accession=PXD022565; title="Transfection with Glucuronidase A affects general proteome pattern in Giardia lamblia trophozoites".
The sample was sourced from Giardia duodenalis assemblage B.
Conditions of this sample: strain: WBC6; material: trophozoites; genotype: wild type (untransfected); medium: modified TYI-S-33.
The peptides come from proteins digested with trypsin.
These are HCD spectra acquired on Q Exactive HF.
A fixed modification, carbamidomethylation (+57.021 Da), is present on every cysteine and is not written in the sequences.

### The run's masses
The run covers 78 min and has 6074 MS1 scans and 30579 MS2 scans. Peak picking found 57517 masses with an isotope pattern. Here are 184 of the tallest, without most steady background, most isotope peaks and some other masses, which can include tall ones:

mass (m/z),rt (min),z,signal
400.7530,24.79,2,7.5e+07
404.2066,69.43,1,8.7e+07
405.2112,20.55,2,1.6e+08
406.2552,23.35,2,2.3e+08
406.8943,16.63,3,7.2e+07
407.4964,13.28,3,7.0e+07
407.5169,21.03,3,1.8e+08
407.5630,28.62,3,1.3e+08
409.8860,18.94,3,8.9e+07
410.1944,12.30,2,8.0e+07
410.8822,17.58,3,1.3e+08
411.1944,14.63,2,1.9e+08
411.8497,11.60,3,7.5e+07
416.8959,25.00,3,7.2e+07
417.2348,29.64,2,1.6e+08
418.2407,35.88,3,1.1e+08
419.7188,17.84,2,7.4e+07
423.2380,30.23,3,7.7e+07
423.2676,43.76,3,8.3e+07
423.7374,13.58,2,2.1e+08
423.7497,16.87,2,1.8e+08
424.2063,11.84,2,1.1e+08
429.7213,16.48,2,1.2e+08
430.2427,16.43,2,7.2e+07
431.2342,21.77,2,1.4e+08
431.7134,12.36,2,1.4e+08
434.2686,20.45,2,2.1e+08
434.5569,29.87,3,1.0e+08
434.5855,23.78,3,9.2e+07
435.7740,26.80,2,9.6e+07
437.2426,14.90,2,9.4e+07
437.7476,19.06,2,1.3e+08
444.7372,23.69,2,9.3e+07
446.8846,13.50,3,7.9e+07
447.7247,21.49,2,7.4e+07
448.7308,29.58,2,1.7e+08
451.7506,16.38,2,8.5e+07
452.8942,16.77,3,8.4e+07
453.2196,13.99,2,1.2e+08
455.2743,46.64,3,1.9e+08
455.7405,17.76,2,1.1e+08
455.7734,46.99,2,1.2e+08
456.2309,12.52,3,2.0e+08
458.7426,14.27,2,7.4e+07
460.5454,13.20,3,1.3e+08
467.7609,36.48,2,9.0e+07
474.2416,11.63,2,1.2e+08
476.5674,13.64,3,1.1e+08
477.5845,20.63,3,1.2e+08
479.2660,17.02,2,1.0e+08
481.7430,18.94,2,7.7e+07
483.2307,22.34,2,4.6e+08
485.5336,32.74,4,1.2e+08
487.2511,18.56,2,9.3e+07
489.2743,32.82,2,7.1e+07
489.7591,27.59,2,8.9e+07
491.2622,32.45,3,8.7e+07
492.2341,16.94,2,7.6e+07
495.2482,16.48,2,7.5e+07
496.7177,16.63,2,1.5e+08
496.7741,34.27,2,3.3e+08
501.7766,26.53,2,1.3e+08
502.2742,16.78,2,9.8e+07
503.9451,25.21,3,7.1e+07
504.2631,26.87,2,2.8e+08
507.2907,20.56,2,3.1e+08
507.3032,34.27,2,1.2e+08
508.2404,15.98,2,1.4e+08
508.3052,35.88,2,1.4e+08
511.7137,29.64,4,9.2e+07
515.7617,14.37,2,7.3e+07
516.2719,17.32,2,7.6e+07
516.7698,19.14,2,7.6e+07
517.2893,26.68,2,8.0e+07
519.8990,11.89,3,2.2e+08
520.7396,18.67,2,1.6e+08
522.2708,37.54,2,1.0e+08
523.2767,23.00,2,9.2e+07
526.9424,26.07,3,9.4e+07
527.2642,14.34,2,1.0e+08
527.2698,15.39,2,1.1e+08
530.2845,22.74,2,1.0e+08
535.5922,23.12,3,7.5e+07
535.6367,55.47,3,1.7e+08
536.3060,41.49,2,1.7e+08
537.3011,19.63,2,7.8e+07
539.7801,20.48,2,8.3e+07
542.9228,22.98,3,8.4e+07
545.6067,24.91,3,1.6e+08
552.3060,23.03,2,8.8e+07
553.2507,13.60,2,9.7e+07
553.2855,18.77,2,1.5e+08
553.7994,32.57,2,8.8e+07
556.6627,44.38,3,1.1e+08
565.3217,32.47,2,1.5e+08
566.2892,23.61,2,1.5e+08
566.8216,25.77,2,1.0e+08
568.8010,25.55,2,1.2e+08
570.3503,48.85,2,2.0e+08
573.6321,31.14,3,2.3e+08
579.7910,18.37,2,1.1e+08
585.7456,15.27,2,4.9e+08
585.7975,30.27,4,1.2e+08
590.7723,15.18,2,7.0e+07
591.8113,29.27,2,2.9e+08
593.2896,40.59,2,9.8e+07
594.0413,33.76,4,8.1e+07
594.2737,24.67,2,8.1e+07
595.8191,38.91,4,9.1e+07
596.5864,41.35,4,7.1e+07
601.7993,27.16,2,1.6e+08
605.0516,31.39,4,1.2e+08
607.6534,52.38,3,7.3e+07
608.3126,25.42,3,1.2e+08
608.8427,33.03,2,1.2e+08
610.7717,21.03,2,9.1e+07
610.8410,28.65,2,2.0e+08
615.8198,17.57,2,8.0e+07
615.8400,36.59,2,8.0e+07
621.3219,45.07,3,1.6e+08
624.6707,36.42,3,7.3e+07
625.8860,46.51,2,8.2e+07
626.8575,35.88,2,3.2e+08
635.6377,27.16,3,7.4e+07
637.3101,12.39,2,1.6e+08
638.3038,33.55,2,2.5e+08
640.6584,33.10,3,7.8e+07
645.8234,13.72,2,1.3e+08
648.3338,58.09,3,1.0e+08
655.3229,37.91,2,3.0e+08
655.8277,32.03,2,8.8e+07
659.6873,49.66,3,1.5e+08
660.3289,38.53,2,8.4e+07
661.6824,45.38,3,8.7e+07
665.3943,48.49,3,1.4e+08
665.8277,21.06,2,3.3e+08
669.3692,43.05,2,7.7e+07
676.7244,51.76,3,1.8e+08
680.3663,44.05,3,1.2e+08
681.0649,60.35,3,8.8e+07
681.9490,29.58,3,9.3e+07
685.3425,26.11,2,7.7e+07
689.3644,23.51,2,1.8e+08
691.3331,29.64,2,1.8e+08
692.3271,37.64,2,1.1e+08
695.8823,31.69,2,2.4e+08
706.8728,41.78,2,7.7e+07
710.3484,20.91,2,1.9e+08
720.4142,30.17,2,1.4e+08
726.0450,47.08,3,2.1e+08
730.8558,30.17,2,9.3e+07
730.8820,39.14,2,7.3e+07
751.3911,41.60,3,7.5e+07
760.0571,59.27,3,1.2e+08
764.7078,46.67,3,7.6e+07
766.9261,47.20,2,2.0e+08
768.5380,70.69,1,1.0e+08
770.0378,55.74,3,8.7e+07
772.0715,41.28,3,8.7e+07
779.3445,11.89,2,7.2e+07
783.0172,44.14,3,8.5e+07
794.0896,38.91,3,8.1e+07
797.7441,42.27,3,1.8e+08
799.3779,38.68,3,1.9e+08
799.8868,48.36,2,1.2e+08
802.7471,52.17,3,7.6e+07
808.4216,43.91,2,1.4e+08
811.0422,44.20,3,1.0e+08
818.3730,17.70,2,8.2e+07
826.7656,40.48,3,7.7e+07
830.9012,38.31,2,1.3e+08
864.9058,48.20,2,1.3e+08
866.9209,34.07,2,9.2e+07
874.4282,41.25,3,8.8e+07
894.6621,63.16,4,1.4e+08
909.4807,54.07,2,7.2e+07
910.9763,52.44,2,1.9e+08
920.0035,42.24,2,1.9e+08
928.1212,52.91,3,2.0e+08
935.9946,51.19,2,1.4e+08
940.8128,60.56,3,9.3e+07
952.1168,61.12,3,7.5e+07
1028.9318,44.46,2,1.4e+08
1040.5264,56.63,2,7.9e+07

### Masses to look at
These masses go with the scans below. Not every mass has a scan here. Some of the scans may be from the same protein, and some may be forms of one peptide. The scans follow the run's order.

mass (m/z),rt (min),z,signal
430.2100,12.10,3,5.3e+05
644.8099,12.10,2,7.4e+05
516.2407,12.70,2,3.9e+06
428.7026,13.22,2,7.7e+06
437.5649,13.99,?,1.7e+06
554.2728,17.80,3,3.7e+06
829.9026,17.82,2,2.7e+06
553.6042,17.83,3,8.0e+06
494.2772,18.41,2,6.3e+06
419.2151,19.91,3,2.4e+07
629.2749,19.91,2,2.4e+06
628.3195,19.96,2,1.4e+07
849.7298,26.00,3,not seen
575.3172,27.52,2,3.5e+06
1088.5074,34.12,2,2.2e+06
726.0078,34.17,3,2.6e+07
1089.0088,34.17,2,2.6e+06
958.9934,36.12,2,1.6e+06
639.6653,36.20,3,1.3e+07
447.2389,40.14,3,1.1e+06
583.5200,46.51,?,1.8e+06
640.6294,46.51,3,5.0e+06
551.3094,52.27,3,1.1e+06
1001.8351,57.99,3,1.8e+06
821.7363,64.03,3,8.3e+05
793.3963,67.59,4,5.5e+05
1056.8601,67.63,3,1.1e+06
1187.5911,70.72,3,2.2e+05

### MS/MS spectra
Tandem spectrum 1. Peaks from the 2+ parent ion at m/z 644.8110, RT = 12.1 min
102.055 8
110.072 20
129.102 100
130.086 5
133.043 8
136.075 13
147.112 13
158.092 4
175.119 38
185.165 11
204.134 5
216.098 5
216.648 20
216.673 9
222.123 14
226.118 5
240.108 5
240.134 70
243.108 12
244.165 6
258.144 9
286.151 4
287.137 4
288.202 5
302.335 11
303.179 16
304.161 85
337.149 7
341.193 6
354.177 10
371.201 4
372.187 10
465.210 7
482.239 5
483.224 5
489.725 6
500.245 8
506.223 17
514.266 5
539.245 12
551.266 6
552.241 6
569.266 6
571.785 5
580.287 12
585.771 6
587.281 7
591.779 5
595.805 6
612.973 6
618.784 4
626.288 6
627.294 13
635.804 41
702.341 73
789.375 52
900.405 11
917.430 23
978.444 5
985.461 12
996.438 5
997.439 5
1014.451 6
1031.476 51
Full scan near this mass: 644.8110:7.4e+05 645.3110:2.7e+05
Fragment annotation:
y1 +R: 175.119
y2 +E: 304.161
y4 +SD: 506.223
y6 +PV: 702.341
y7 +S: 789.375
y8 +Q: 917.430
y9 +N: 1031.476
y10++ +K: 580.287
b2 +EK: 258.144
b3 +N: 372.187
b4 +Q: 500.245
b5 +S: 587.281
b9: 985.461
y1-NH3: 158.092
y2-H2O: 286.151
y2-NH3: 287.137
y8-NH3: 900.405
y9-NH3: 1014.451
b2-H2O: 240.134
b3-H2O: 354.177
b4-H2O: 482.239
b4-NH3: 483.224
b5-H2O: 569.266
a1: 102.055
parent-H2O++: 635.804
QS internal: 216.098
NQ internal: 243.108
KNQ internal: 371.201
Top candidate: EKNQSPVSDER, 0.99
From: Rac/Rho-like protein/ Small GTPase (QR46_0137, A0A132P0F4)

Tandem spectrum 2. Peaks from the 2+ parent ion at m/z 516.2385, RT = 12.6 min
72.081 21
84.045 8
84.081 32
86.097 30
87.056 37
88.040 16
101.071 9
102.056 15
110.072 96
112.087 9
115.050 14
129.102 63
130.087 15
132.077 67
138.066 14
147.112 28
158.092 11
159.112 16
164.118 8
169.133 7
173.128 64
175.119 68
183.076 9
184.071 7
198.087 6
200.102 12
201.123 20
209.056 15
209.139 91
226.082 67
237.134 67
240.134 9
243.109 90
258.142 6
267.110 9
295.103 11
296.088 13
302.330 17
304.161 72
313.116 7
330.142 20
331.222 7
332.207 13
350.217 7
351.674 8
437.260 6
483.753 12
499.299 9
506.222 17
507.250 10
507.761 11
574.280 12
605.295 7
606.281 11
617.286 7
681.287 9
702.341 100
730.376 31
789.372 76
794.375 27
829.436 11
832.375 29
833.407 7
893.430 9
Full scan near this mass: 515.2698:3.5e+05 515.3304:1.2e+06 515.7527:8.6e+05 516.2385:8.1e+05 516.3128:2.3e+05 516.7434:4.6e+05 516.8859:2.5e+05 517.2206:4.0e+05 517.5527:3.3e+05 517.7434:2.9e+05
Compared with scan 1, this peptide measures about 257.14 Da lighter. Recurring here: scan 1's y1, y2, y4, y6 and y7. Moved by the same mass: scan 1's b5 to 330.142 (b3 here).
Fragment annotation:
y1 +R: 175.119
y2 +E: 304.161
y4 +SD: 506.222
y5 +V: 605.295
y6 +P: 702.341
y6++: 351.674
y7 +S: 789.372
b2 +NQ: 243.109
b3 +S: 330.142
y1-NH3: 158.092
b2-NH3: 226.082
b3-NH3: 313.116
a1: 87.056
immonium V: 72.081
immonium E-H2O: 84.045
immonium D: 88.040
immonium Q: 101.071
immonium E: 102.056
immonium R-NH3: 112.087
Top candidate: NQSPVSDER, 0.90
From: Rac/Rho-like protein/ Small GTPase (QR46_0137, A0A132P0F4)

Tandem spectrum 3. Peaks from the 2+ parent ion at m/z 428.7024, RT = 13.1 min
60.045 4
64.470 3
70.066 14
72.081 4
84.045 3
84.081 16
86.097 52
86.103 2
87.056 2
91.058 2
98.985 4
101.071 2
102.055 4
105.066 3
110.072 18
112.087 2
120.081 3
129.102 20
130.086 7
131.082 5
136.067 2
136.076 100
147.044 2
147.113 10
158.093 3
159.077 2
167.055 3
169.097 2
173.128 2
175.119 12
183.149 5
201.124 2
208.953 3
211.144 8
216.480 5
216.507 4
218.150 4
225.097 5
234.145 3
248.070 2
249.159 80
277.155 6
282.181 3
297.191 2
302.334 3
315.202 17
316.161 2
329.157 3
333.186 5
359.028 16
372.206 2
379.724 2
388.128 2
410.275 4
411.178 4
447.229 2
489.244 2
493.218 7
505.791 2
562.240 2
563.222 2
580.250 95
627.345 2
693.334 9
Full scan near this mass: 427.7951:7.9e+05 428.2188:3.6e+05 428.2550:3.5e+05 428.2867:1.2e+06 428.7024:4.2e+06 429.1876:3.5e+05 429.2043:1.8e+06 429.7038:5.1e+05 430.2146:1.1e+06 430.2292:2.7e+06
Fragment annotation:
y1 +R: 175.119
y3 +SA: 333.186
y4 +C: 493.218
y5 +S: 580.250
y6 +I: 693.334
b2 +YI: 277.155
y1-NH3: 158.093
y3-NH3: 316.161
y5-H2O: 562.240
y5-NH3: 563.222
a2: 249.159
SA-CO internal: 131.082
SA internal: 159.077
IS-CO internal: 173.128
IS internal: 201.124
SC internal: 248.070
immonium S: 60.045
immonium L/I: 86.097
immonium R-NH3: 112.087
immonium Y: 136.076
Top candidate: YISCSAR, 0.99
From: Rac/Rho-like protein/ Small GTPase (QR46_0137, A0A132P0F4)

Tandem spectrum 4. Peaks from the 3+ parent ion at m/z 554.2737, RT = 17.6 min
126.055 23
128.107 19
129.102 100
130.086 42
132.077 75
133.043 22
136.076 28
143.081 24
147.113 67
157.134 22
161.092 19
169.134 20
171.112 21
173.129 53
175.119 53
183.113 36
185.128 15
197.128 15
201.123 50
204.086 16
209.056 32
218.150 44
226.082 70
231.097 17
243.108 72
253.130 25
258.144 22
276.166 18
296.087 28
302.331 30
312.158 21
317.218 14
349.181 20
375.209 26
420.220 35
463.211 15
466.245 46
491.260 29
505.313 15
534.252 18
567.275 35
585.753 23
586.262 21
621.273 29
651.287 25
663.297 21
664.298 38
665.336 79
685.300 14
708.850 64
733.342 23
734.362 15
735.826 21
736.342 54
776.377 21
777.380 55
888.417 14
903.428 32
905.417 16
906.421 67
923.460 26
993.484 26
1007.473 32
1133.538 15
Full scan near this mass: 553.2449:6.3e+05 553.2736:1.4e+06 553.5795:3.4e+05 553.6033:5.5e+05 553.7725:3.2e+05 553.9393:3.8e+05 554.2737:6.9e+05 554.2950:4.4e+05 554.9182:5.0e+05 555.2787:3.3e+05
Fragment annotation:
y1 +K: 147.113
y2 +A: 218.150
y3 +V: 317.218
y8++: 466.245
y10 +SD: 1133.538
y10++: 567.275
y12++ +PV: 665.336
y13++ +S: 708.850
b2 +NQ: 243.108
y1-H2O: 129.102
y1-NH3: 130.086
y2-NH3: 201.123
b2-NH3: 226.082
Top candidate: NQSPVSDERAEEVAK selected as M+2, 0.99
From: Rac/Rho-like protein/ Small GTPase (QR46_0137, A0A132P0F4)

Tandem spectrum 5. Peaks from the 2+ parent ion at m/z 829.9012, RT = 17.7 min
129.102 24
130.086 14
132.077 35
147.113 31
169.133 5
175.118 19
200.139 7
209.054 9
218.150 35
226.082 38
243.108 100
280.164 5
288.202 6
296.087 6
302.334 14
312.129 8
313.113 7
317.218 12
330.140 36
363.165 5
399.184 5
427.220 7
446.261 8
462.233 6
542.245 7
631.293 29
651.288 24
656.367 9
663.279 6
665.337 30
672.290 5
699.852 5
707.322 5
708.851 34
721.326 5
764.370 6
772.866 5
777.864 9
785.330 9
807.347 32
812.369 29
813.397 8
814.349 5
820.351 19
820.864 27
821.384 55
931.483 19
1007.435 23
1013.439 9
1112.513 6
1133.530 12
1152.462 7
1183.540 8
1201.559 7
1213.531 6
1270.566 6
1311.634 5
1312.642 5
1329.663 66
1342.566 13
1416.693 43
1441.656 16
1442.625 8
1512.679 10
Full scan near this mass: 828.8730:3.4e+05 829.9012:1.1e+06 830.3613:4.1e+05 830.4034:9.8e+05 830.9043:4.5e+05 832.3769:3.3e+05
Relative to scan 2, the neutral mass is about 627.33 Da heavier. Shared peaks include that scan's b2 and b3. Shifted by that mass, divided by the ion's charge: scan 2's y2 to 931.483 (y8 here), y4 to 1133.530 (y10 here), y6 to 1329.663 (y12 here), y6++ to 665.337 (y12++ here), y7 to 1416.693 (y13 here).
Fragment annotation:
y1 +K: 147.113
y2 +A: 218.150
y3 +V: 317.218
y4 +E: 446.261
y8: 931.483
y10 +SD: 1133.530
y12 +PV: 1329.663
y12++: 665.337
y13 +S: 1416.693
y13++: 708.851
b2 +NQ: 243.108
b3 +S: 330.140
b11: 1213.531
b12 +E: 1342.566
b13 +V: 1441.656
b13++: 721.326
b14 +A: 1512.679
y1-H2O: 129.102
y1-NH3: 130.086
y2-H2O: 200.139
y12-H2O: 1311.634
y12-NH3: 1312.642
y13-H2O++: 699.852
y14-NH3++: 764.370
b2-NH3: 226.082
b3-H2O: 312.129
b3-NH3: 313.113
b12-NH3++: 663.279
parent-NH3++: 821.384
PVSD internal: 399.184
Top candidate: NQSPVSDERAEEVAK, 0.99
From: Rac/Rho-like protein/ Small GTPase (QR46_0137, A0A132P0F4)

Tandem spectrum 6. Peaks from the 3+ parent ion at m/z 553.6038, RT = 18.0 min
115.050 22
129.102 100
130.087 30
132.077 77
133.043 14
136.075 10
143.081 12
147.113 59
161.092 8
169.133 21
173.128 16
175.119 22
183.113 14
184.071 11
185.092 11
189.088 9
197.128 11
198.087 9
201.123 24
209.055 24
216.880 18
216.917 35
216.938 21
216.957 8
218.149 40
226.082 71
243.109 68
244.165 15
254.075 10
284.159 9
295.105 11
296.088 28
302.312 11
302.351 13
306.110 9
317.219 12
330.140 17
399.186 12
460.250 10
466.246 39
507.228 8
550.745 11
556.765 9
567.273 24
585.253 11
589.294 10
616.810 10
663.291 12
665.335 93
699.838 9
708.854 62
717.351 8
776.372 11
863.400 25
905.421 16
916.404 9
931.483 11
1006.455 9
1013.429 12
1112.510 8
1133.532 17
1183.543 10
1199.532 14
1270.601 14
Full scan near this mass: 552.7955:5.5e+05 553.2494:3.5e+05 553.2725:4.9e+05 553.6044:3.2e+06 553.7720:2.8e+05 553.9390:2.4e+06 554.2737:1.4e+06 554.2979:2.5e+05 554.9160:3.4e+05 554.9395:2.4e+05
Same neutral mass as scan 5, at another charge and at about the same time. Recurring here: that scan's b3, y1, y2, y3, y8, y10, y12++ and y13++.
Fragment annotation:
y1 +K: 147.113
y2 +A: 218.149
y3 +V: 317.219
y8: 931.483
y8++: 466.246
y10 +SD: 1133.532
y10++: 567.273
y11++ +V: 616.810
y12++ +P: 665.335
y13++ +S: 708.854
b2 +NQ: 243.109
b3 +S: 330.140
y1-H2O: 129.102
y1-NH3: 130.087
y2-NH3: 201.123
y13-H2O++: 699.838
b2-NH3: 226.082
PV-CO internal: 169.133
SP internal: 185.092
PV internal: 197.128
SPV internal: 284.159
PVSD internal: 399.186
Top candidate: NQSPVSDERAEEVAK, 0.99
From: Rac/Rho-like protein/ Small GTPase (QR46_0137, A0A132P0F4)

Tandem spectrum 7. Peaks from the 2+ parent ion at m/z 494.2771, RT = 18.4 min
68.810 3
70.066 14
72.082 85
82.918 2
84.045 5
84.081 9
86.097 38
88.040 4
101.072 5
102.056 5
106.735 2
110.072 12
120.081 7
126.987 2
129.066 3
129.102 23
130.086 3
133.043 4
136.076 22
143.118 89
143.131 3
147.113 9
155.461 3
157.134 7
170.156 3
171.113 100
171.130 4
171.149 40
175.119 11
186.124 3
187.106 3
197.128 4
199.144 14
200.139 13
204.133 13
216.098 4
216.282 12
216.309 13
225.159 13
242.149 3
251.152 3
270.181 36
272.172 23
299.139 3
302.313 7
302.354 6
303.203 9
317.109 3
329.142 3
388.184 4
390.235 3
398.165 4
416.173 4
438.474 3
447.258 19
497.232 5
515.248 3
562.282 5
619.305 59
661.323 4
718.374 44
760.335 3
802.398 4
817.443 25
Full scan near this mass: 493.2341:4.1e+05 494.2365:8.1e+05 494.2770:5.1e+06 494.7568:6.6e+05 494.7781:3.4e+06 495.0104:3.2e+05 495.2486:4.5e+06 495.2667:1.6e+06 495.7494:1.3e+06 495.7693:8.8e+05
Fragment annotation:
y1 +K: 147.113
y2 +G: 204.133
y3 +V: 303.203
y4 +S: 390.235
y5 +G: 447.258
y6 +D: 562.282
y7 +G: 619.305
y8 +V: 718.374
y9 +V: 817.443
b2 +AV: 171.113
b3 +V: 270.181
y1-H2O: 129.102
y1-NH3: 130.086
y2-H2O: 186.124
y2-NH3: 187.106
a2: 143.118
VV-CO internal: 171.149
VV internal: 199.144
GDGS internal: 317.109
immonium V: 72.082
immonium K-NH3: 84.081
immonium D: 88.040
Top candidate: AVVVGDGSVGK, 0.99
From: Rac/Rho-like protein/ Small GTPase (QR46_0137, A0A132P0F4)

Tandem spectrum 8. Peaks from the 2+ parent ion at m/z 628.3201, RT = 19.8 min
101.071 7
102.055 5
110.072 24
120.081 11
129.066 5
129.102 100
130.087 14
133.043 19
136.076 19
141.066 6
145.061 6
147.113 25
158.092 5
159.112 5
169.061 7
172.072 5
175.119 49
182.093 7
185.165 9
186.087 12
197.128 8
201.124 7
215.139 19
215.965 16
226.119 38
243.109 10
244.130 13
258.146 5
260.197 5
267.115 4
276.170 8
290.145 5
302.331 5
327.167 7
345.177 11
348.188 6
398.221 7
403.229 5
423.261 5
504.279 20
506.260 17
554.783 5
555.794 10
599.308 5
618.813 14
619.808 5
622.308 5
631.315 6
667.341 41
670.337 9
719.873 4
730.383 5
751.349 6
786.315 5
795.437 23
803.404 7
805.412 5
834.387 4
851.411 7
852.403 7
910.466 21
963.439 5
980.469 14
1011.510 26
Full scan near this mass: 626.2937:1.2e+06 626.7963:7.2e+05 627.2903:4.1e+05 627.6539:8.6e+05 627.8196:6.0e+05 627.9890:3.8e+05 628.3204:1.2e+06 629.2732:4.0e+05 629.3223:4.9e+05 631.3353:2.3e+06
Fragment annotation:
y1 +K: 147.113
y2 +L: 260.197
y3 +Y: 423.261
y8: 980.469
y9++ +K: 554.783
b2 +FK: 276.170
y1-H2O: 129.102
y1-NH3: 130.087
y7-NH3: 834.387
y8-NH3: 963.439
parent-NH3++: 619.808
immonium Q: 101.071
immonium E: 102.055
immonium F: 120.081
immonium Y: 136.076
Top candidate: FKEQNADYLK, 0.95
Apparently also in the isolation window: GSVTDKYTIDR, charge 2, m/z 627.82; its peaks: b2 145.061, y1 175.119, b3 244.130, y2 290.145, b4 345.177, y3 403.229, y4 504.279, y5 667.341, y6 795.437, y7 910.466, y8 1011.510

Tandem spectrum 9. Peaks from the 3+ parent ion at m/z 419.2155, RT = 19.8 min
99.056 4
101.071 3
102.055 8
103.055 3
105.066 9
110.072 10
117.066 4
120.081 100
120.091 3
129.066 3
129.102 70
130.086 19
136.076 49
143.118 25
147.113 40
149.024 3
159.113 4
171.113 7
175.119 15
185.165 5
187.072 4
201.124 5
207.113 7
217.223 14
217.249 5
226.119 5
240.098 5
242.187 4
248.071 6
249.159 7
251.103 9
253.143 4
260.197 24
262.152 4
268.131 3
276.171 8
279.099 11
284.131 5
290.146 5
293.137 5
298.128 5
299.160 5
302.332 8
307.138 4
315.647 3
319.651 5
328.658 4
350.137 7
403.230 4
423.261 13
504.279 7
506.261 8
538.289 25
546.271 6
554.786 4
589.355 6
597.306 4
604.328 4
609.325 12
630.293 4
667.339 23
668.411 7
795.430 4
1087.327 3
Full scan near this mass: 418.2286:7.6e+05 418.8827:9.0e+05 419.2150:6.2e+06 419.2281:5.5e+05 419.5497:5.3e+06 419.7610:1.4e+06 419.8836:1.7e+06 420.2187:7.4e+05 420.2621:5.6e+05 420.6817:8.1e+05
Same neutral mass as scan 8, at another charge and at about the same time. Recurring here: scan 8's b2, y1, y2, y3 and y9++.
Fragment annotation:
y1 +K: 147.113
y2 +L: 260.197
y3 +Y: 423.261
y4 +D: 538.289
y5 +A: 609.325
y9++: 554.786
b2 +FK: 276.171
y1-H2O: 129.102
y1-NH3: 130.086
y2-H2O: 242.187
b5-NH3: 630.293
b5-NH3++: 315.647
AD internal: 187.072
DY-CO internal: 251.103
DY internal: 279.099
ADY internal: 350.137
immonium Q: 101.071
immonium E: 102.055
immonium F: 120.081
immonium Y: 136.076
Top candidate: FKEQNADYLK, 0.99

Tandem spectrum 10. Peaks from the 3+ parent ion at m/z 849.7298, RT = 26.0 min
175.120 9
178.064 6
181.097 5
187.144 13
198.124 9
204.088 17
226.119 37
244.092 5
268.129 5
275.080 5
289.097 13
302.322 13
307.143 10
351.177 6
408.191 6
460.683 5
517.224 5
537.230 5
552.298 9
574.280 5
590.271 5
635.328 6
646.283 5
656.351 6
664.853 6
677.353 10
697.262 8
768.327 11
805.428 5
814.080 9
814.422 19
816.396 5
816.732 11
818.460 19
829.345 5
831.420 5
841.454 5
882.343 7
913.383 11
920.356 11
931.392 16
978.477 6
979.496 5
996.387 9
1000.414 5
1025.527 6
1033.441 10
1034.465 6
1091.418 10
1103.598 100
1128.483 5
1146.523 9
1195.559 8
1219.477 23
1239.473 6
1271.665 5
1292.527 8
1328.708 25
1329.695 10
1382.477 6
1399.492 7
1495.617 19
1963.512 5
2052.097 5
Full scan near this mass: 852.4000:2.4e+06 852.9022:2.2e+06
Fragment annotation:
y8: 818.460
y11 +PST: 1103.598
y11++: 552.298
y13 +PQ: 1328.708
y13++: 664.853
b4: 351.177
b8: 768.327
b9 +Y: 931.392
b10 +C: 1091.418
b11 +Q: 1219.477
y13-NH3++: 656.351
b9-H2O: 913.383
Top candidate: GGHVTDNSYCQPQPSTPTLSATTK, 0.90

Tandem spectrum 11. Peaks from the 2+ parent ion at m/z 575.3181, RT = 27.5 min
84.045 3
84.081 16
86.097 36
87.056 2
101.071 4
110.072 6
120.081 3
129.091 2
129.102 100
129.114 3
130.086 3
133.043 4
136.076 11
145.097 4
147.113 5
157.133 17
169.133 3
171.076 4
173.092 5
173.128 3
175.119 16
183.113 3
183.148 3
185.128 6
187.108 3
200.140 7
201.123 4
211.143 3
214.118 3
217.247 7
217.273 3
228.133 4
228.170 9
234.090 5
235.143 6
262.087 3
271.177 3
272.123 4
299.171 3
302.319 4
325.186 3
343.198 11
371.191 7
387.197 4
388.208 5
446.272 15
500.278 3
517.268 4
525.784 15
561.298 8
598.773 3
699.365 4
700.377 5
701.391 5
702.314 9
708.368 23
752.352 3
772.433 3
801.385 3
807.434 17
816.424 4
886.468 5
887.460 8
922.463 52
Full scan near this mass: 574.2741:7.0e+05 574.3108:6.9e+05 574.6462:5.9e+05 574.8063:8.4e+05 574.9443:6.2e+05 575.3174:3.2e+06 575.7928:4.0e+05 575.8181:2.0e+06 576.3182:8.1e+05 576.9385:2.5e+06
Fragment annotation:
y1 +R: 175.119
y4 +SAI: 446.272
y5 +D: 561.298
y6 +F: 708.368
y7 +V: 807.434
y8 +D: 922.463
y9++ +K: 525.784
b2 +VK: 228.170
b3 +D: 343.198
y2-NH3: 271.177
y9-NH3++: 517.268
b2-NH3: 211.143
b3-H2O: 325.186
b7-H2O++: 387.197
AI-CO internal: 157.133
AI internal: 185.128
immonium K-NH3: 84.081
immonium L/I: 86.097
immonium F: 120.081
immonium R: 129.114
Top candidate: VKDVFDSAIR, 0.99
From: Rac/Rho-like protein/ Small GTPase (QR46_0137, A0A132P0F4)

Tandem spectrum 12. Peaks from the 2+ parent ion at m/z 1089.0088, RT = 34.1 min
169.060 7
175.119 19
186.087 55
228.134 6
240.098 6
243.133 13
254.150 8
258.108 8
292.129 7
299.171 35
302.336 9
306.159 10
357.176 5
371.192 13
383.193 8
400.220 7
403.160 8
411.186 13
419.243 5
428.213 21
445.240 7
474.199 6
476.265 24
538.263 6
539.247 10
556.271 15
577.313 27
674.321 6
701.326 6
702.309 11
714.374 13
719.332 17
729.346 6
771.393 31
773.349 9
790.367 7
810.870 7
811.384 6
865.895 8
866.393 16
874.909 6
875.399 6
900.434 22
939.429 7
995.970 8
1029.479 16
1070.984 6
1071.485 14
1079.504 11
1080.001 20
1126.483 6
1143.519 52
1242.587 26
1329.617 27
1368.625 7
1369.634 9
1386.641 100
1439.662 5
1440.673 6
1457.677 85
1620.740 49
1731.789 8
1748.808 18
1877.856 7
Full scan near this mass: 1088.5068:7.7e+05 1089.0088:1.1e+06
Fragment annotation:
y1 +R: 175.119
y2 +M: 306.159
y3 +L: 419.243
y4 +G: 476.265
y5 +T: 577.313
y6 +H: 714.374
y7 +G: 771.393
y8 +E: 900.434
y9 +E: 1029.479
y10 +N: 1143.519
y11 +V: 1242.587
y12 +S: 1329.617
y13 +G: 1386.641
y14 +A: 1457.677
y14++: 729.346
y15 +Y: 1620.740
y15++: 810.870
y16 +Q: 1748.808
y16++: 874.909
y17 +E: 1877.856
y17++: 939.429
y18++ +L: 995.970
b2 +AN: 186.087
b3 +L: 299.171
b4 +E: 428.213
b5 +Q: 556.271
b6 +Y: 719.332
b7 +A: 790.367
y10-NH3: 1126.483
y13-H2O: 1368.625
y14-H2O: 1439.662
y16-NH3: 1731.789
y16-H2O++: 865.895
y16-NH3++: 866.393
b2-NH3: 169.060
b4-NH3: 411.186
b5-H2O: 538.263
b5-NH3: 539.247
b6-H2O: 701.326
b6-NH3: 702.309
b7-NH3: 773.349
a4: 400.220
parent-H2O++: 1079.504
parent-NH3++: 1080.001
NL internal: 228.134
EQ-H2O internal: 240.098
LE internal: 243.133
EQ internal: 258.108
QY internal: 292.129
NLE internal: 357.176
LEQ internal: 371.192
y13-H2O iso1: 1369.634
y14-H2O iso1: 1440.673
Top candidate: ANLEQYAGSVNEEGHTGLMR selected as M+1, 0.99

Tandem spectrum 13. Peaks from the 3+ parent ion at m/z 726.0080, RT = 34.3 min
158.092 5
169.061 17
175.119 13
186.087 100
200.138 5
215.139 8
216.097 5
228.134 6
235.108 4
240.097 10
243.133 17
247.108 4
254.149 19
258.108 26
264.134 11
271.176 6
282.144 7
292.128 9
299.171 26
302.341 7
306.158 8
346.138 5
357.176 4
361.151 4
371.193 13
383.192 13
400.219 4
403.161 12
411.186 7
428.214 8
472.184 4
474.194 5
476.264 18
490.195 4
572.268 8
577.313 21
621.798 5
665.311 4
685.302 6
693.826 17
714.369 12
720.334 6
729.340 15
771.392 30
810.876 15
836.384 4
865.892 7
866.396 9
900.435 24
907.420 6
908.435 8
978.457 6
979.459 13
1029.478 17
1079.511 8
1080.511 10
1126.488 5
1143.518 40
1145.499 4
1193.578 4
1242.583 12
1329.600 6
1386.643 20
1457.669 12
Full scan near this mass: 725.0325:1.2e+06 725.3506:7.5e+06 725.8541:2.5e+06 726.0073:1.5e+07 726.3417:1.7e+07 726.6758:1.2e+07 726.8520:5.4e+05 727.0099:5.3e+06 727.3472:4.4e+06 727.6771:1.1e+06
Fragment annotation:
y1 +R: 175.119
y2 +M: 306.158
y4 +GL: 476.264
y5 +T: 577.313
y6 +H: 714.369
y7 +G: 771.392
y8 +E: 900.435
y9 +E: 1029.478
y10 +N: 1143.518
y10++: 572.268
y11 +V: 1242.583
y11++: 621.798
y12++ +S: 665.311
y13 +G: 1386.643
y13++: 693.826
y14 +A: 1457.669
y14++: 729.340
y15++ +Y: 810.876
b2 +AN: 186.087
b3 +L: 299.171
b4 +E: 428.214
y10-NH3: 1126.488
y16-H2O++: 865.892
y16-NH3++: 866.396
b2-NH3: 169.061
b3-NH3: 282.144
b4-NH3: 411.186
a2: 158.092
a3: 271.176
a4: 400.219
parent-NH3+++: 720.334
NL-CO internal: 200.138
LE-CO internal: 215.139
AGS internal: 216.097
NL internal: 228.134
YA internal: 235.108
EQ-H2O internal: 240.097
LE internal: 243.133
EQ internal: 258.108
QY-CO internal: 264.134
QY internal: 292.128
NLE internal: 357.176
LEQ internal: 371.193
Top candidate: ANLEQYAGSVNEEGHTGLMR, 0.99

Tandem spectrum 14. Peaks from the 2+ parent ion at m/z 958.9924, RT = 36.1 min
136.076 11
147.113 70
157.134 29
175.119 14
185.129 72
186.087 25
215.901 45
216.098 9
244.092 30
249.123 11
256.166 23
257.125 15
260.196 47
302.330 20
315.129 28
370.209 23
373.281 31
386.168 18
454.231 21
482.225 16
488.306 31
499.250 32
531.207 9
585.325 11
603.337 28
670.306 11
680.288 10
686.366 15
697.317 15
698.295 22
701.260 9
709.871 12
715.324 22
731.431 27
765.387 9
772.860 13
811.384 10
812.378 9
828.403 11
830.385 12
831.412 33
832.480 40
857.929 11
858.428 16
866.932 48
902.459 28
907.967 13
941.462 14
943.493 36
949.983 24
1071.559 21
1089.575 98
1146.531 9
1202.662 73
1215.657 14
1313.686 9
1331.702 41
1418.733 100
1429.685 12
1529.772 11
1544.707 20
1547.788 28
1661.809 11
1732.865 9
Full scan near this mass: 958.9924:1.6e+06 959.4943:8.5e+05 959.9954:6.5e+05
Fragment annotation:
y1 +K: 147.113
y2 +L: 260.196
y3 +L: 373.281
y4 +D: 488.306
y5 +D: 603.337
y6 +K: 731.431
y7 +T: 832.480
y9 +EQ: 1089.575
y10 +I: 1202.662
y11 +E: 1331.702
y12 +S: 1418.733
y12++: 709.871
y13 +E: 1547.788
y14 +N: 1661.809
y14++: 831.412
y15 +A: 1732.865
y15++: 866.932
y16++ +A: 902.459
b2 +LA: 185.129
b3 +A: 256.166
b4 +N: 370.209
b5 +E: 499.250
b7 +SE: 715.324
b8 +I: 828.403
b13: 1429.685
b14 +D: 1544.707
b14++: 772.860
y5-H2O: 585.325
y9-H2O: 1071.559
y11-H2O: 1313.686
y13-H2O: 1529.772
y13-H2O++: 765.387
y15-H2O++: 857.929
y15-NH3++: 858.428
b5-NH3: 482.225
b7-H2O: 697.317
b7-NH3: 698.295
b8-NH3: 811.384
a2: 157.134
parent-H2O++: 949.983
AN internal: 186.087
NE-CO internal: 216.098
NE internal: 244.092
AAN internal: 257.125
ANE internal: 315.129
AANE internal: 386.168
Top candidate: LAANESEIEQTKDDLLK, 0.99

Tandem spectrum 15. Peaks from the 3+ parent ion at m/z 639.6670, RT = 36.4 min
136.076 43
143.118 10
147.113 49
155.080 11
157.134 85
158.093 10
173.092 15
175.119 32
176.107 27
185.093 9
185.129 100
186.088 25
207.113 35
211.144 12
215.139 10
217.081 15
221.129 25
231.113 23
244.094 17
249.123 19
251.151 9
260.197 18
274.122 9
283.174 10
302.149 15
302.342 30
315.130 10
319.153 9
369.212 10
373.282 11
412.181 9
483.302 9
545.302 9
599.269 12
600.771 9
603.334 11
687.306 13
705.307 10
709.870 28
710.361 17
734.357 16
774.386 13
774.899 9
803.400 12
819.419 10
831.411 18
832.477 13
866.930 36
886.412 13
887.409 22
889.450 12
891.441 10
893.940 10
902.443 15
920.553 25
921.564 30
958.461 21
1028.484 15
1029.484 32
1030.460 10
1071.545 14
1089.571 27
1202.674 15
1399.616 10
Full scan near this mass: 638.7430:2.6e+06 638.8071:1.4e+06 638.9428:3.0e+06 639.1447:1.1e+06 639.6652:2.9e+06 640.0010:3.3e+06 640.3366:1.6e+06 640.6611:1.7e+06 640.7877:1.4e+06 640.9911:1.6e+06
Same neutral mass as scan 14, in a different charge state and at about the same time. Shared peaks include that scan's y5, y7, y9, y10, y12++, y14++, y15++ and y16++.
Fragment annotation:
y1 +K: 147.113
y2 +L: 260.197
y3 +L: 373.282
y5 +DD: 603.334
y7 +TK: 832.477
y9 +EQ: 1089.571
y9++: 545.302
y10 +I: 1202.674
y12++ +SE: 709.870
y13++ +E: 774.386
y14++ +N: 831.411
y15++ +A: 866.930
y16++ +A: 902.443
b2 +LA: 185.129
y16-NH3++: 893.940
a2: 157.134
ANE internal: 315.130
Top candidate: LAANESEIEQTKDDLLK, 0.99

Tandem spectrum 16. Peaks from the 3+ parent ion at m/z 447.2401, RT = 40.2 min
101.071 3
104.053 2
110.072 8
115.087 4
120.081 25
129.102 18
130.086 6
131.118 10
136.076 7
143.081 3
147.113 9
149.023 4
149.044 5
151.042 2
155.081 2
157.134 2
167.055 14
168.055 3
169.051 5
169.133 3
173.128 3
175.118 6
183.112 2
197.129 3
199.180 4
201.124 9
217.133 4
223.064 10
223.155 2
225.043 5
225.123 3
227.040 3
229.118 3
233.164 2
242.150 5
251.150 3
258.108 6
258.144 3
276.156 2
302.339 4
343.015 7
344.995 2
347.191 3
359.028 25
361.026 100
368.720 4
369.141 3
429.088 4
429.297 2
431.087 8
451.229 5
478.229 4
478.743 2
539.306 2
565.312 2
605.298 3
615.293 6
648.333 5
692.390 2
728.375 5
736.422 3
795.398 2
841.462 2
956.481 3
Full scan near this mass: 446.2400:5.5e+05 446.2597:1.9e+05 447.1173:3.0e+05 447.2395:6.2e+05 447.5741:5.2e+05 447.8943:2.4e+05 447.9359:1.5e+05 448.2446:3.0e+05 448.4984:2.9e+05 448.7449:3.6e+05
Fragment annotation:
y1 +K: 147.113
y2 +E: 276.156
y3 +A: 347.191
y4 +M: 478.229
y5 +H: 615.293
y6 +L: 728.375
y7 +L: 841.462
y8 +D: 956.481
y8++: 478.743
b2 +LQ: 242.150
y1-H2O: 129.102
y1-NH3: 130.086
y2-H2O: 258.144
y11-NH3++: 605.298
b2-NH3: 225.123
immonium Q: 101.071
immonium M: 104.053
immonium H: 110.072
Top candidate: LQAADLLHMAEK, 0.99
From: Kinesin-like protein (QR46_1962, A0A132NVG1)

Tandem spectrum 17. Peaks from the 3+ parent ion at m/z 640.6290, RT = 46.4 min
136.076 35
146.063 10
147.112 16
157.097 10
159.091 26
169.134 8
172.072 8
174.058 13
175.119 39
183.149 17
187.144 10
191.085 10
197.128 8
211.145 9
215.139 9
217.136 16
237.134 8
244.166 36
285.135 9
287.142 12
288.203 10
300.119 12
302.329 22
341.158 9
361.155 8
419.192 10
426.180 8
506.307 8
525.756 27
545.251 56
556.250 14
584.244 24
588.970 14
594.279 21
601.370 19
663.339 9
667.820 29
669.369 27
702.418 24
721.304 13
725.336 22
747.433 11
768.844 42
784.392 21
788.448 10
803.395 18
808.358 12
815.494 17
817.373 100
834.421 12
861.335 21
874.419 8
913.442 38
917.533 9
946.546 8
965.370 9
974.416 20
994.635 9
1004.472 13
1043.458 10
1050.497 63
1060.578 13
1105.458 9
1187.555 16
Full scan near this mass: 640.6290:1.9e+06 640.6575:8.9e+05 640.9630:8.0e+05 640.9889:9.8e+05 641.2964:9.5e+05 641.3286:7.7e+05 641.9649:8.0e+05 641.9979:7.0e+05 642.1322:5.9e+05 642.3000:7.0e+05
Fragment annotation:
y1 +R: 175.119
y2 +L: 288.203
y4 +FA: 506.307
y5 +Y: 669.369
y6 +D: 784.392
y7 +E: 913.442
y8 +H: 1050.497
y8++: 525.756
y9 +H: 1187.555
y9++: 594.279
y10++ +F: 667.820
y11++ +D: 725.336
y12++ +S: 768.844
y13++ +P: 817.373
y13+++: 545.251
b1 +(ac)-M: 174.058
b2 +L: 287.142
y13-H2O++: 808.358
a1: 146.063
LP-CO internal: 183.149
LP internal: 211.145
FH internal: 285.135
PSD internal: 300.119
PSDFH internal: 584.244
PSDFHH internal: 721.304
immonium Y: 136.076
Top candidate: (ac)-MLPSDFHHEDYFALR, 0.99

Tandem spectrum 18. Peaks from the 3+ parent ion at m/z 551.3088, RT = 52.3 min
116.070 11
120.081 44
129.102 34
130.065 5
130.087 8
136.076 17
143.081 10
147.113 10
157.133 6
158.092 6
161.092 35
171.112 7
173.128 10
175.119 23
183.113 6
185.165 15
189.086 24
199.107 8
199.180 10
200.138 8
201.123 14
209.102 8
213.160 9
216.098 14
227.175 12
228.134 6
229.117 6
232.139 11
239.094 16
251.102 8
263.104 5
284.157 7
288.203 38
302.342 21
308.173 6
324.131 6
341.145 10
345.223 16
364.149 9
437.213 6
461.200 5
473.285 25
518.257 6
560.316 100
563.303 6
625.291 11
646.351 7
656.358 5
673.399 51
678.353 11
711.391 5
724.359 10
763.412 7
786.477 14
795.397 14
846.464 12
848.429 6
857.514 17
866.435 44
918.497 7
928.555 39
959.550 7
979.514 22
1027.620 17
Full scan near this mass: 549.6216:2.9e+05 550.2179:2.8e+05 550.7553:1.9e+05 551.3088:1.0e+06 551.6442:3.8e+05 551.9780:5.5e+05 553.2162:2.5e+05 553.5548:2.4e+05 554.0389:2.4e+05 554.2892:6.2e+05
Fragment annotation:
y1 +R: 175.119
y2 +G: 232.139
y3 +L: 345.223
y4 +Q: 473.285
y5 +S: 560.316
y6 +L: 673.399
y7 +I: 786.477
y8 +A: 857.514
y9 +A: 928.555
y10 +V: 1027.620
b2 +TS: 189.086
b6: 625.291
b7 +V: 724.359
b8 +A: 795.397
b9 +A: 866.435
b10 +I: 979.514
y1-NH3: 158.092
b3-H2O: 284.157
b9-H2O: 848.429
a2: 161.092
AA internal: 143.081
VA internal: 171.112
SL-CO internal: 173.128
SL-H2O internal: 183.113
IL-CO internal: 199.180
SL internal: 201.123
AH internal: 209.102
SQ internal: 216.098
IL internal: 227.175
LD internal: 229.117
AHV internal: 308.173
DAH internal: 324.131
LDAH internal: 437.213
Top candidate: TSLDAHVAAILSQLGR, 0.99

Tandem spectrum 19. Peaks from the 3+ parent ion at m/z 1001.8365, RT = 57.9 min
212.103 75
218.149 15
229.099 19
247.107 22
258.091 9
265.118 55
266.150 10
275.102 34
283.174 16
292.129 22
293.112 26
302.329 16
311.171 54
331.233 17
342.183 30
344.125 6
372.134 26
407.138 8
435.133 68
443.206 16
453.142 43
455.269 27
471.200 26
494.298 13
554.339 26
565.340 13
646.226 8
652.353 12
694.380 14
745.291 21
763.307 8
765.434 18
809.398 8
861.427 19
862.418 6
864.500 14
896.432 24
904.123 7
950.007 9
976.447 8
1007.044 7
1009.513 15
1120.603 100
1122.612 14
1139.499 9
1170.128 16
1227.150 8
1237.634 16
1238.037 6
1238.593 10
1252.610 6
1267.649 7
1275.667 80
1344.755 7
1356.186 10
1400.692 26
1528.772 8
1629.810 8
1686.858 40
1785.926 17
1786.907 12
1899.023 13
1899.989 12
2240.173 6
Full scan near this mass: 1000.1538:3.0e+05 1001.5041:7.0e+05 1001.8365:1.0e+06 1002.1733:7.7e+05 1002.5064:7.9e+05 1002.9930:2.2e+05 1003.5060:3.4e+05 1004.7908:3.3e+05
Fragment annotation:
y2 +AK: 218.149
y3 +L: 331.233
y4 +Y: 494.298
y5 +A: 565.340
y5++: 283.174
y6 +E: 694.380
y7 +D: 809.398
y8 +S: 896.432
y9 +L: 1009.513
y10 +L: 1122.612
y11 +D: 1237.634
y12 +Y: 1400.692
y13 +K: 1528.772
y14 +T: 1629.810
y15 +G: 1686.858
y16 +V: 1785.926
y17 +L: 1899.023
y17++: 950.007
y20 +PMI: 2240.173
y20++: 1120.603
y21++ +V: 1170.128
y22++ +N: 1227.150
y23++ +P: 1275.667
b2 +EY: 293.112
b3 +C: 453.142
b6 +PNV: 763.307
b2-H2O: 275.102
b3-H2O: 435.133
b5-H2O: 646.226
b6-H2O: 745.291
a2: 265.118
PN internal: 212.103
PM internal: 229.099
CP internal: 258.091
PNV internal: 311.171
PMI internal: 342.183
CPN internal: 372.134
PMIL internal: 455.269
CPNV internal: 471.200
PMILV internal: 554.339
Top candidate: EYCPNVPMILVGTKYDLLSDEAYLAK selected as M+1, 0.99
From: Rac/Rho-like protein/ Small GTPase (QR46_0137, A0A132P0F4)

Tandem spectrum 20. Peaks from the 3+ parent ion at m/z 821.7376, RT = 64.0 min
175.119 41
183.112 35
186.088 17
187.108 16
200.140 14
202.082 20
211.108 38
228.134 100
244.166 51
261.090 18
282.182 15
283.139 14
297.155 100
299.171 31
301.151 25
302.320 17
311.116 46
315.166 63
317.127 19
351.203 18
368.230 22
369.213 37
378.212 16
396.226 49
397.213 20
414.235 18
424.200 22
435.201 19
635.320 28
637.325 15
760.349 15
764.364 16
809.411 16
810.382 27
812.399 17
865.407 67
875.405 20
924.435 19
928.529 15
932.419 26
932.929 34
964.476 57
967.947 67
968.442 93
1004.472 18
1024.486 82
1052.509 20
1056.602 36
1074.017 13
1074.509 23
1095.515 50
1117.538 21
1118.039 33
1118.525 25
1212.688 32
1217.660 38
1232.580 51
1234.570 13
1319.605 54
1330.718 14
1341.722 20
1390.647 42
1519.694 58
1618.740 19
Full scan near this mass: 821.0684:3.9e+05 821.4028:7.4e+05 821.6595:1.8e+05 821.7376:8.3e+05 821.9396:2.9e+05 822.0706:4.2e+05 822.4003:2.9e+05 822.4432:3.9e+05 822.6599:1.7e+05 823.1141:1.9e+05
Fragment annotation:
y1 +R: 175.119
y3 +ME: 435.201
y5 +SI: 635.320
y6 +E: 764.364
y7 +T: 865.407
y8 +V: 964.476
y9 +M: 1095.515
y10 +H: 1232.580
y11 +S: 1319.605
y12 +A: 1390.647
y13 +E: 1519.694
y13++: 760.349
y14 +V: 1618.740
y15++ +M: 875.405
y16++ +N: 932.419
y17++ +A: 967.947
y18++ +I: 1024.486
y19++ +V: 1074.017
y20++ +S: 1117.538
b2 +LN: 228.134
b3 +S: 315.166
b4 +V: 414.235
y7-H2O++: 424.200
b2-NH3: 211.108
b3-H2O: 297.155
b4-H2O: 396.226
b4-NH3: 397.213
a2: 200.140
AN internal: 186.088
SV internal: 187.108
NS internal: 202.082
ME internal: 261.090
NSV-H2O internal: 283.139
IAN internal: 299.171
NSV internal: 301.151
ANM internal: 317.127
y17++ iso1: 968.442
y20++ iso1: 1118.039
Top candidate: LNSVIANMVEASHMVTESIMER selected as M+2, 0.99
From: Kinesin-like protein (QR46_1962, A0A132NVG1)

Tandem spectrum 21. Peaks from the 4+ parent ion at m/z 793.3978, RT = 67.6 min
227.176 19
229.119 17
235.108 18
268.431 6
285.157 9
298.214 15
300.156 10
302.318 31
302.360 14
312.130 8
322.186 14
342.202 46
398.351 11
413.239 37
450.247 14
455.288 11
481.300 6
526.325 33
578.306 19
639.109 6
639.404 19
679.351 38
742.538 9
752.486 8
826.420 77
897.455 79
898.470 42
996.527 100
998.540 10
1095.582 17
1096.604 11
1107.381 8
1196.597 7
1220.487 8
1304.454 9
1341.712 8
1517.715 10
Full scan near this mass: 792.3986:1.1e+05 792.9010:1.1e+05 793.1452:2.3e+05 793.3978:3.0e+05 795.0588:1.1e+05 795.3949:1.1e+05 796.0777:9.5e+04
Fragment annotation:
y2 +FR: 322.186
y3 +Q: 450.247
y4 +Q: 578.306
y5 +T: 679.351
y6 +F: 826.420
y7 +A: 897.455
y8 +V: 996.527
y9 +V: 1095.582
b3 +ALL: 298.214
b4 +D: 413.239
b5 +L: 526.325
b6 +L: 639.404
b7 +I: 752.486
LL internal: 227.176
LD internal: 229.119
LLD internal: 342.202
LLDL internal: 455.288
Top candidate: ALLDLLIMCDREDWNNTVVAFTQQFR selected as M+2, 0.95

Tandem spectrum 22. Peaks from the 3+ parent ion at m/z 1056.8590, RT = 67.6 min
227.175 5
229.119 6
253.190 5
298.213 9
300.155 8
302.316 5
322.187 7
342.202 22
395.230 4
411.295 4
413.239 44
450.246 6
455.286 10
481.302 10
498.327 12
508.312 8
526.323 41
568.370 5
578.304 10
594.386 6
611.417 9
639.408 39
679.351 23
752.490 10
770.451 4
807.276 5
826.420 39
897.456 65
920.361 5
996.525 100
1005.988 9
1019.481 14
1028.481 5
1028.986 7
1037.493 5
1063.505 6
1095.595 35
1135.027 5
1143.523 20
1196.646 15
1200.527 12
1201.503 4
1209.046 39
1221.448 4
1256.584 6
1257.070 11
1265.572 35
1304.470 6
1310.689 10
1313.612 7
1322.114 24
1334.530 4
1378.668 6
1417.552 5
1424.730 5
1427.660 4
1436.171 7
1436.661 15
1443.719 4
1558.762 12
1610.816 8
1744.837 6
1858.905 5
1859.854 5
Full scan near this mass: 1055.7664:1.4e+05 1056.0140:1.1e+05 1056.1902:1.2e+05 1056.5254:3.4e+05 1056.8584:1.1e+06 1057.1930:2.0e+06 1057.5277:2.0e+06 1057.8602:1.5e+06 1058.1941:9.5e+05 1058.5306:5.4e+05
Fragment annotation:
y2 +FR: 322.187
y3 +Q: 450.246
y4 +Q: 578.304
y5 +T: 679.351
y6 +F: 826.420
y7 +A: 897.456
y8 +V: 996.525
y9 +V: 1095.595
y10 +T: 1196.646
y11 +N: 1310.689
y12 +N: 1424.730
y13 +W: 1610.816
y16++ +RED: 1005.988
y17++ +D: 1063.505
y18++ +C: 1143.523
y19++ +M: 1209.046
y20++ +I: 1265.572
y21++ +L: 1322.114
y22++ +L: 1378.668
y23++ +D: 1436.171
b3 +ALL: 298.213
b4 +D: 413.239
b5 +L: 526.323
b6 +L: 639.408
b7 +I: 752.490
b12: 1443.719
b13 +D: 1558.762
b14 +W: 1744.837
b17++ +NNT: 1037.493
y19-NH3++: 1200.527
y20-H2O++: 1256.584
y20-NH3++: 1257.070
y21-NH3++: 1313.612
y23-NH3++: 1427.660
b4-H2O: 395.230
b5-H2O: 508.312
b17-H2O++: 1028.481
b17-NH3++: 1028.986
a5: 498.327
a6: 611.417
LL internal: 227.175
LD internal: 229.119
LLD internal: 342.202
LLDL internal: 455.286
y23++ iso1: 1436.661
Top candidate: ALLDLLIMCDREDWNNTVVAFTQQFR, 0.99

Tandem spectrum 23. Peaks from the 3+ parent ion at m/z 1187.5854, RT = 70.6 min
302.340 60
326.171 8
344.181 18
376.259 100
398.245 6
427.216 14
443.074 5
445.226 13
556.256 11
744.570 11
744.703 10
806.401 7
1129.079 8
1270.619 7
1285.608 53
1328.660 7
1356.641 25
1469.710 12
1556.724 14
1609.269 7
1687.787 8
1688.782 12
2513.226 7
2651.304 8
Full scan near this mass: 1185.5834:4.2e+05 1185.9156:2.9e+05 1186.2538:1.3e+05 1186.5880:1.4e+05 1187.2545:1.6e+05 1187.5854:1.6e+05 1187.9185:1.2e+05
Fragment annotation: none
Top candidate: unassigned

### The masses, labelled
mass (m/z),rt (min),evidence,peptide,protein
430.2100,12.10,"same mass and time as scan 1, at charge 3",EKNQSPVSDER,Rac/Rho-like protein/ Small GTPase (A0A132P0F4)
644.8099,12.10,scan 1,EKNQSPVSDER,Rac/Rho-like protein/ Small GTPase (A0A132P0F4)
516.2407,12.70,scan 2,NQSPVSDER,Rac/Rho-like protein/ Small GTPase (A0A132P0F4)
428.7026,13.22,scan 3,YISCSAR,Rac/Rho-like protein/ Small GTPase (A0A132P0F4)
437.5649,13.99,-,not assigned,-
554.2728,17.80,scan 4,NQSPVSDERAEEVAK selected as M+2,Rac/Rho-like protein/ Small GTPase (A0A132P0F4)
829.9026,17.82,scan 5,NQSPVSDERAEEVAK,Rac/Rho-like protein/ Small GTPase (A0A132P0F4)
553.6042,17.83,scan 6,NQSPVSDERAEEVAK,Rac/Rho-like protein/ Small GTPase (A0A132P0F4)
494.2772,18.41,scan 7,AVVVGDGSVGK,Rac/Rho-like protein/ Small GTPase (A0A132P0F4)
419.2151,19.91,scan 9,FKEQNADYLK,-
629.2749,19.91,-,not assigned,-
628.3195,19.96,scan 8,FKEQNADYLK,-
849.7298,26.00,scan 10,GGHVTDNSYCQPQPSTPTLSATTK,-
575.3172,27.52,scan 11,VKDVFDSAIR,Rac/Rho-like protein/ Small GTPase (A0A132P0F4)
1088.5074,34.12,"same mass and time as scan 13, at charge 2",ANLEQYAGSVNEEGHTGLMR,-
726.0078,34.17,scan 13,ANLEQYAGSVNEEGHTGLMR,-
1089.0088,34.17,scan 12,ANLEQYAGSVNEEGHTGLMR selected as M+1,-
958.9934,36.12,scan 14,LAANESEIEQTKDDLLK,-
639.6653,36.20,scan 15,LAANESEIEQTKDDLLK,-
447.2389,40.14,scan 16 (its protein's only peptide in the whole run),LQAADLLHMAEK,Kinesin-like protein (A0A132NVG1) (rests on one peptide)
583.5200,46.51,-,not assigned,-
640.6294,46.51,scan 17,(ac)-MLPSDFHHEDYFALR,-
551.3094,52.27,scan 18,TSLDAHVAAILSQLGR,-
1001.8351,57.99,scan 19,EYCPNVPMILVGTKYDLLSDEAYLAK selected as M+1,Rac/Rho-like protein/ Small GTPase (A0A132P0F4)
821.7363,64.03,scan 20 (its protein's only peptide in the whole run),LNSVIANMVEASHMVTESIMER selected as M+2,Kinesin-like protein (A0A132NVG1) (rests on one peptide)
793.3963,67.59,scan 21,ALLDLLIMCDREDWNNTVVAFTQQFR selected as M+2,-
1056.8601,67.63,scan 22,ALLDLLIMCDREDWNNTVVAFTQQFR,-
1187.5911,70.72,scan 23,not assigned,-

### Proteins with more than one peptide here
- Scans 1, 2, 3, 4, 5, 6, 7, 11 and 19: 7 peptides of Rac/Rho-like protein/ Small GTPase (QR46_0137, A0A132P0F4). These scans cover residues 19-29, 116-141, 144-160, 167-173 and 178-187 of its 218 residues.
- Scans 16 and 20: 2 peptides of Kinesin-like protein (QR46_1962, A0A132NVG1). These scans cover residues 410-431 and 801-812 of its 989 residues.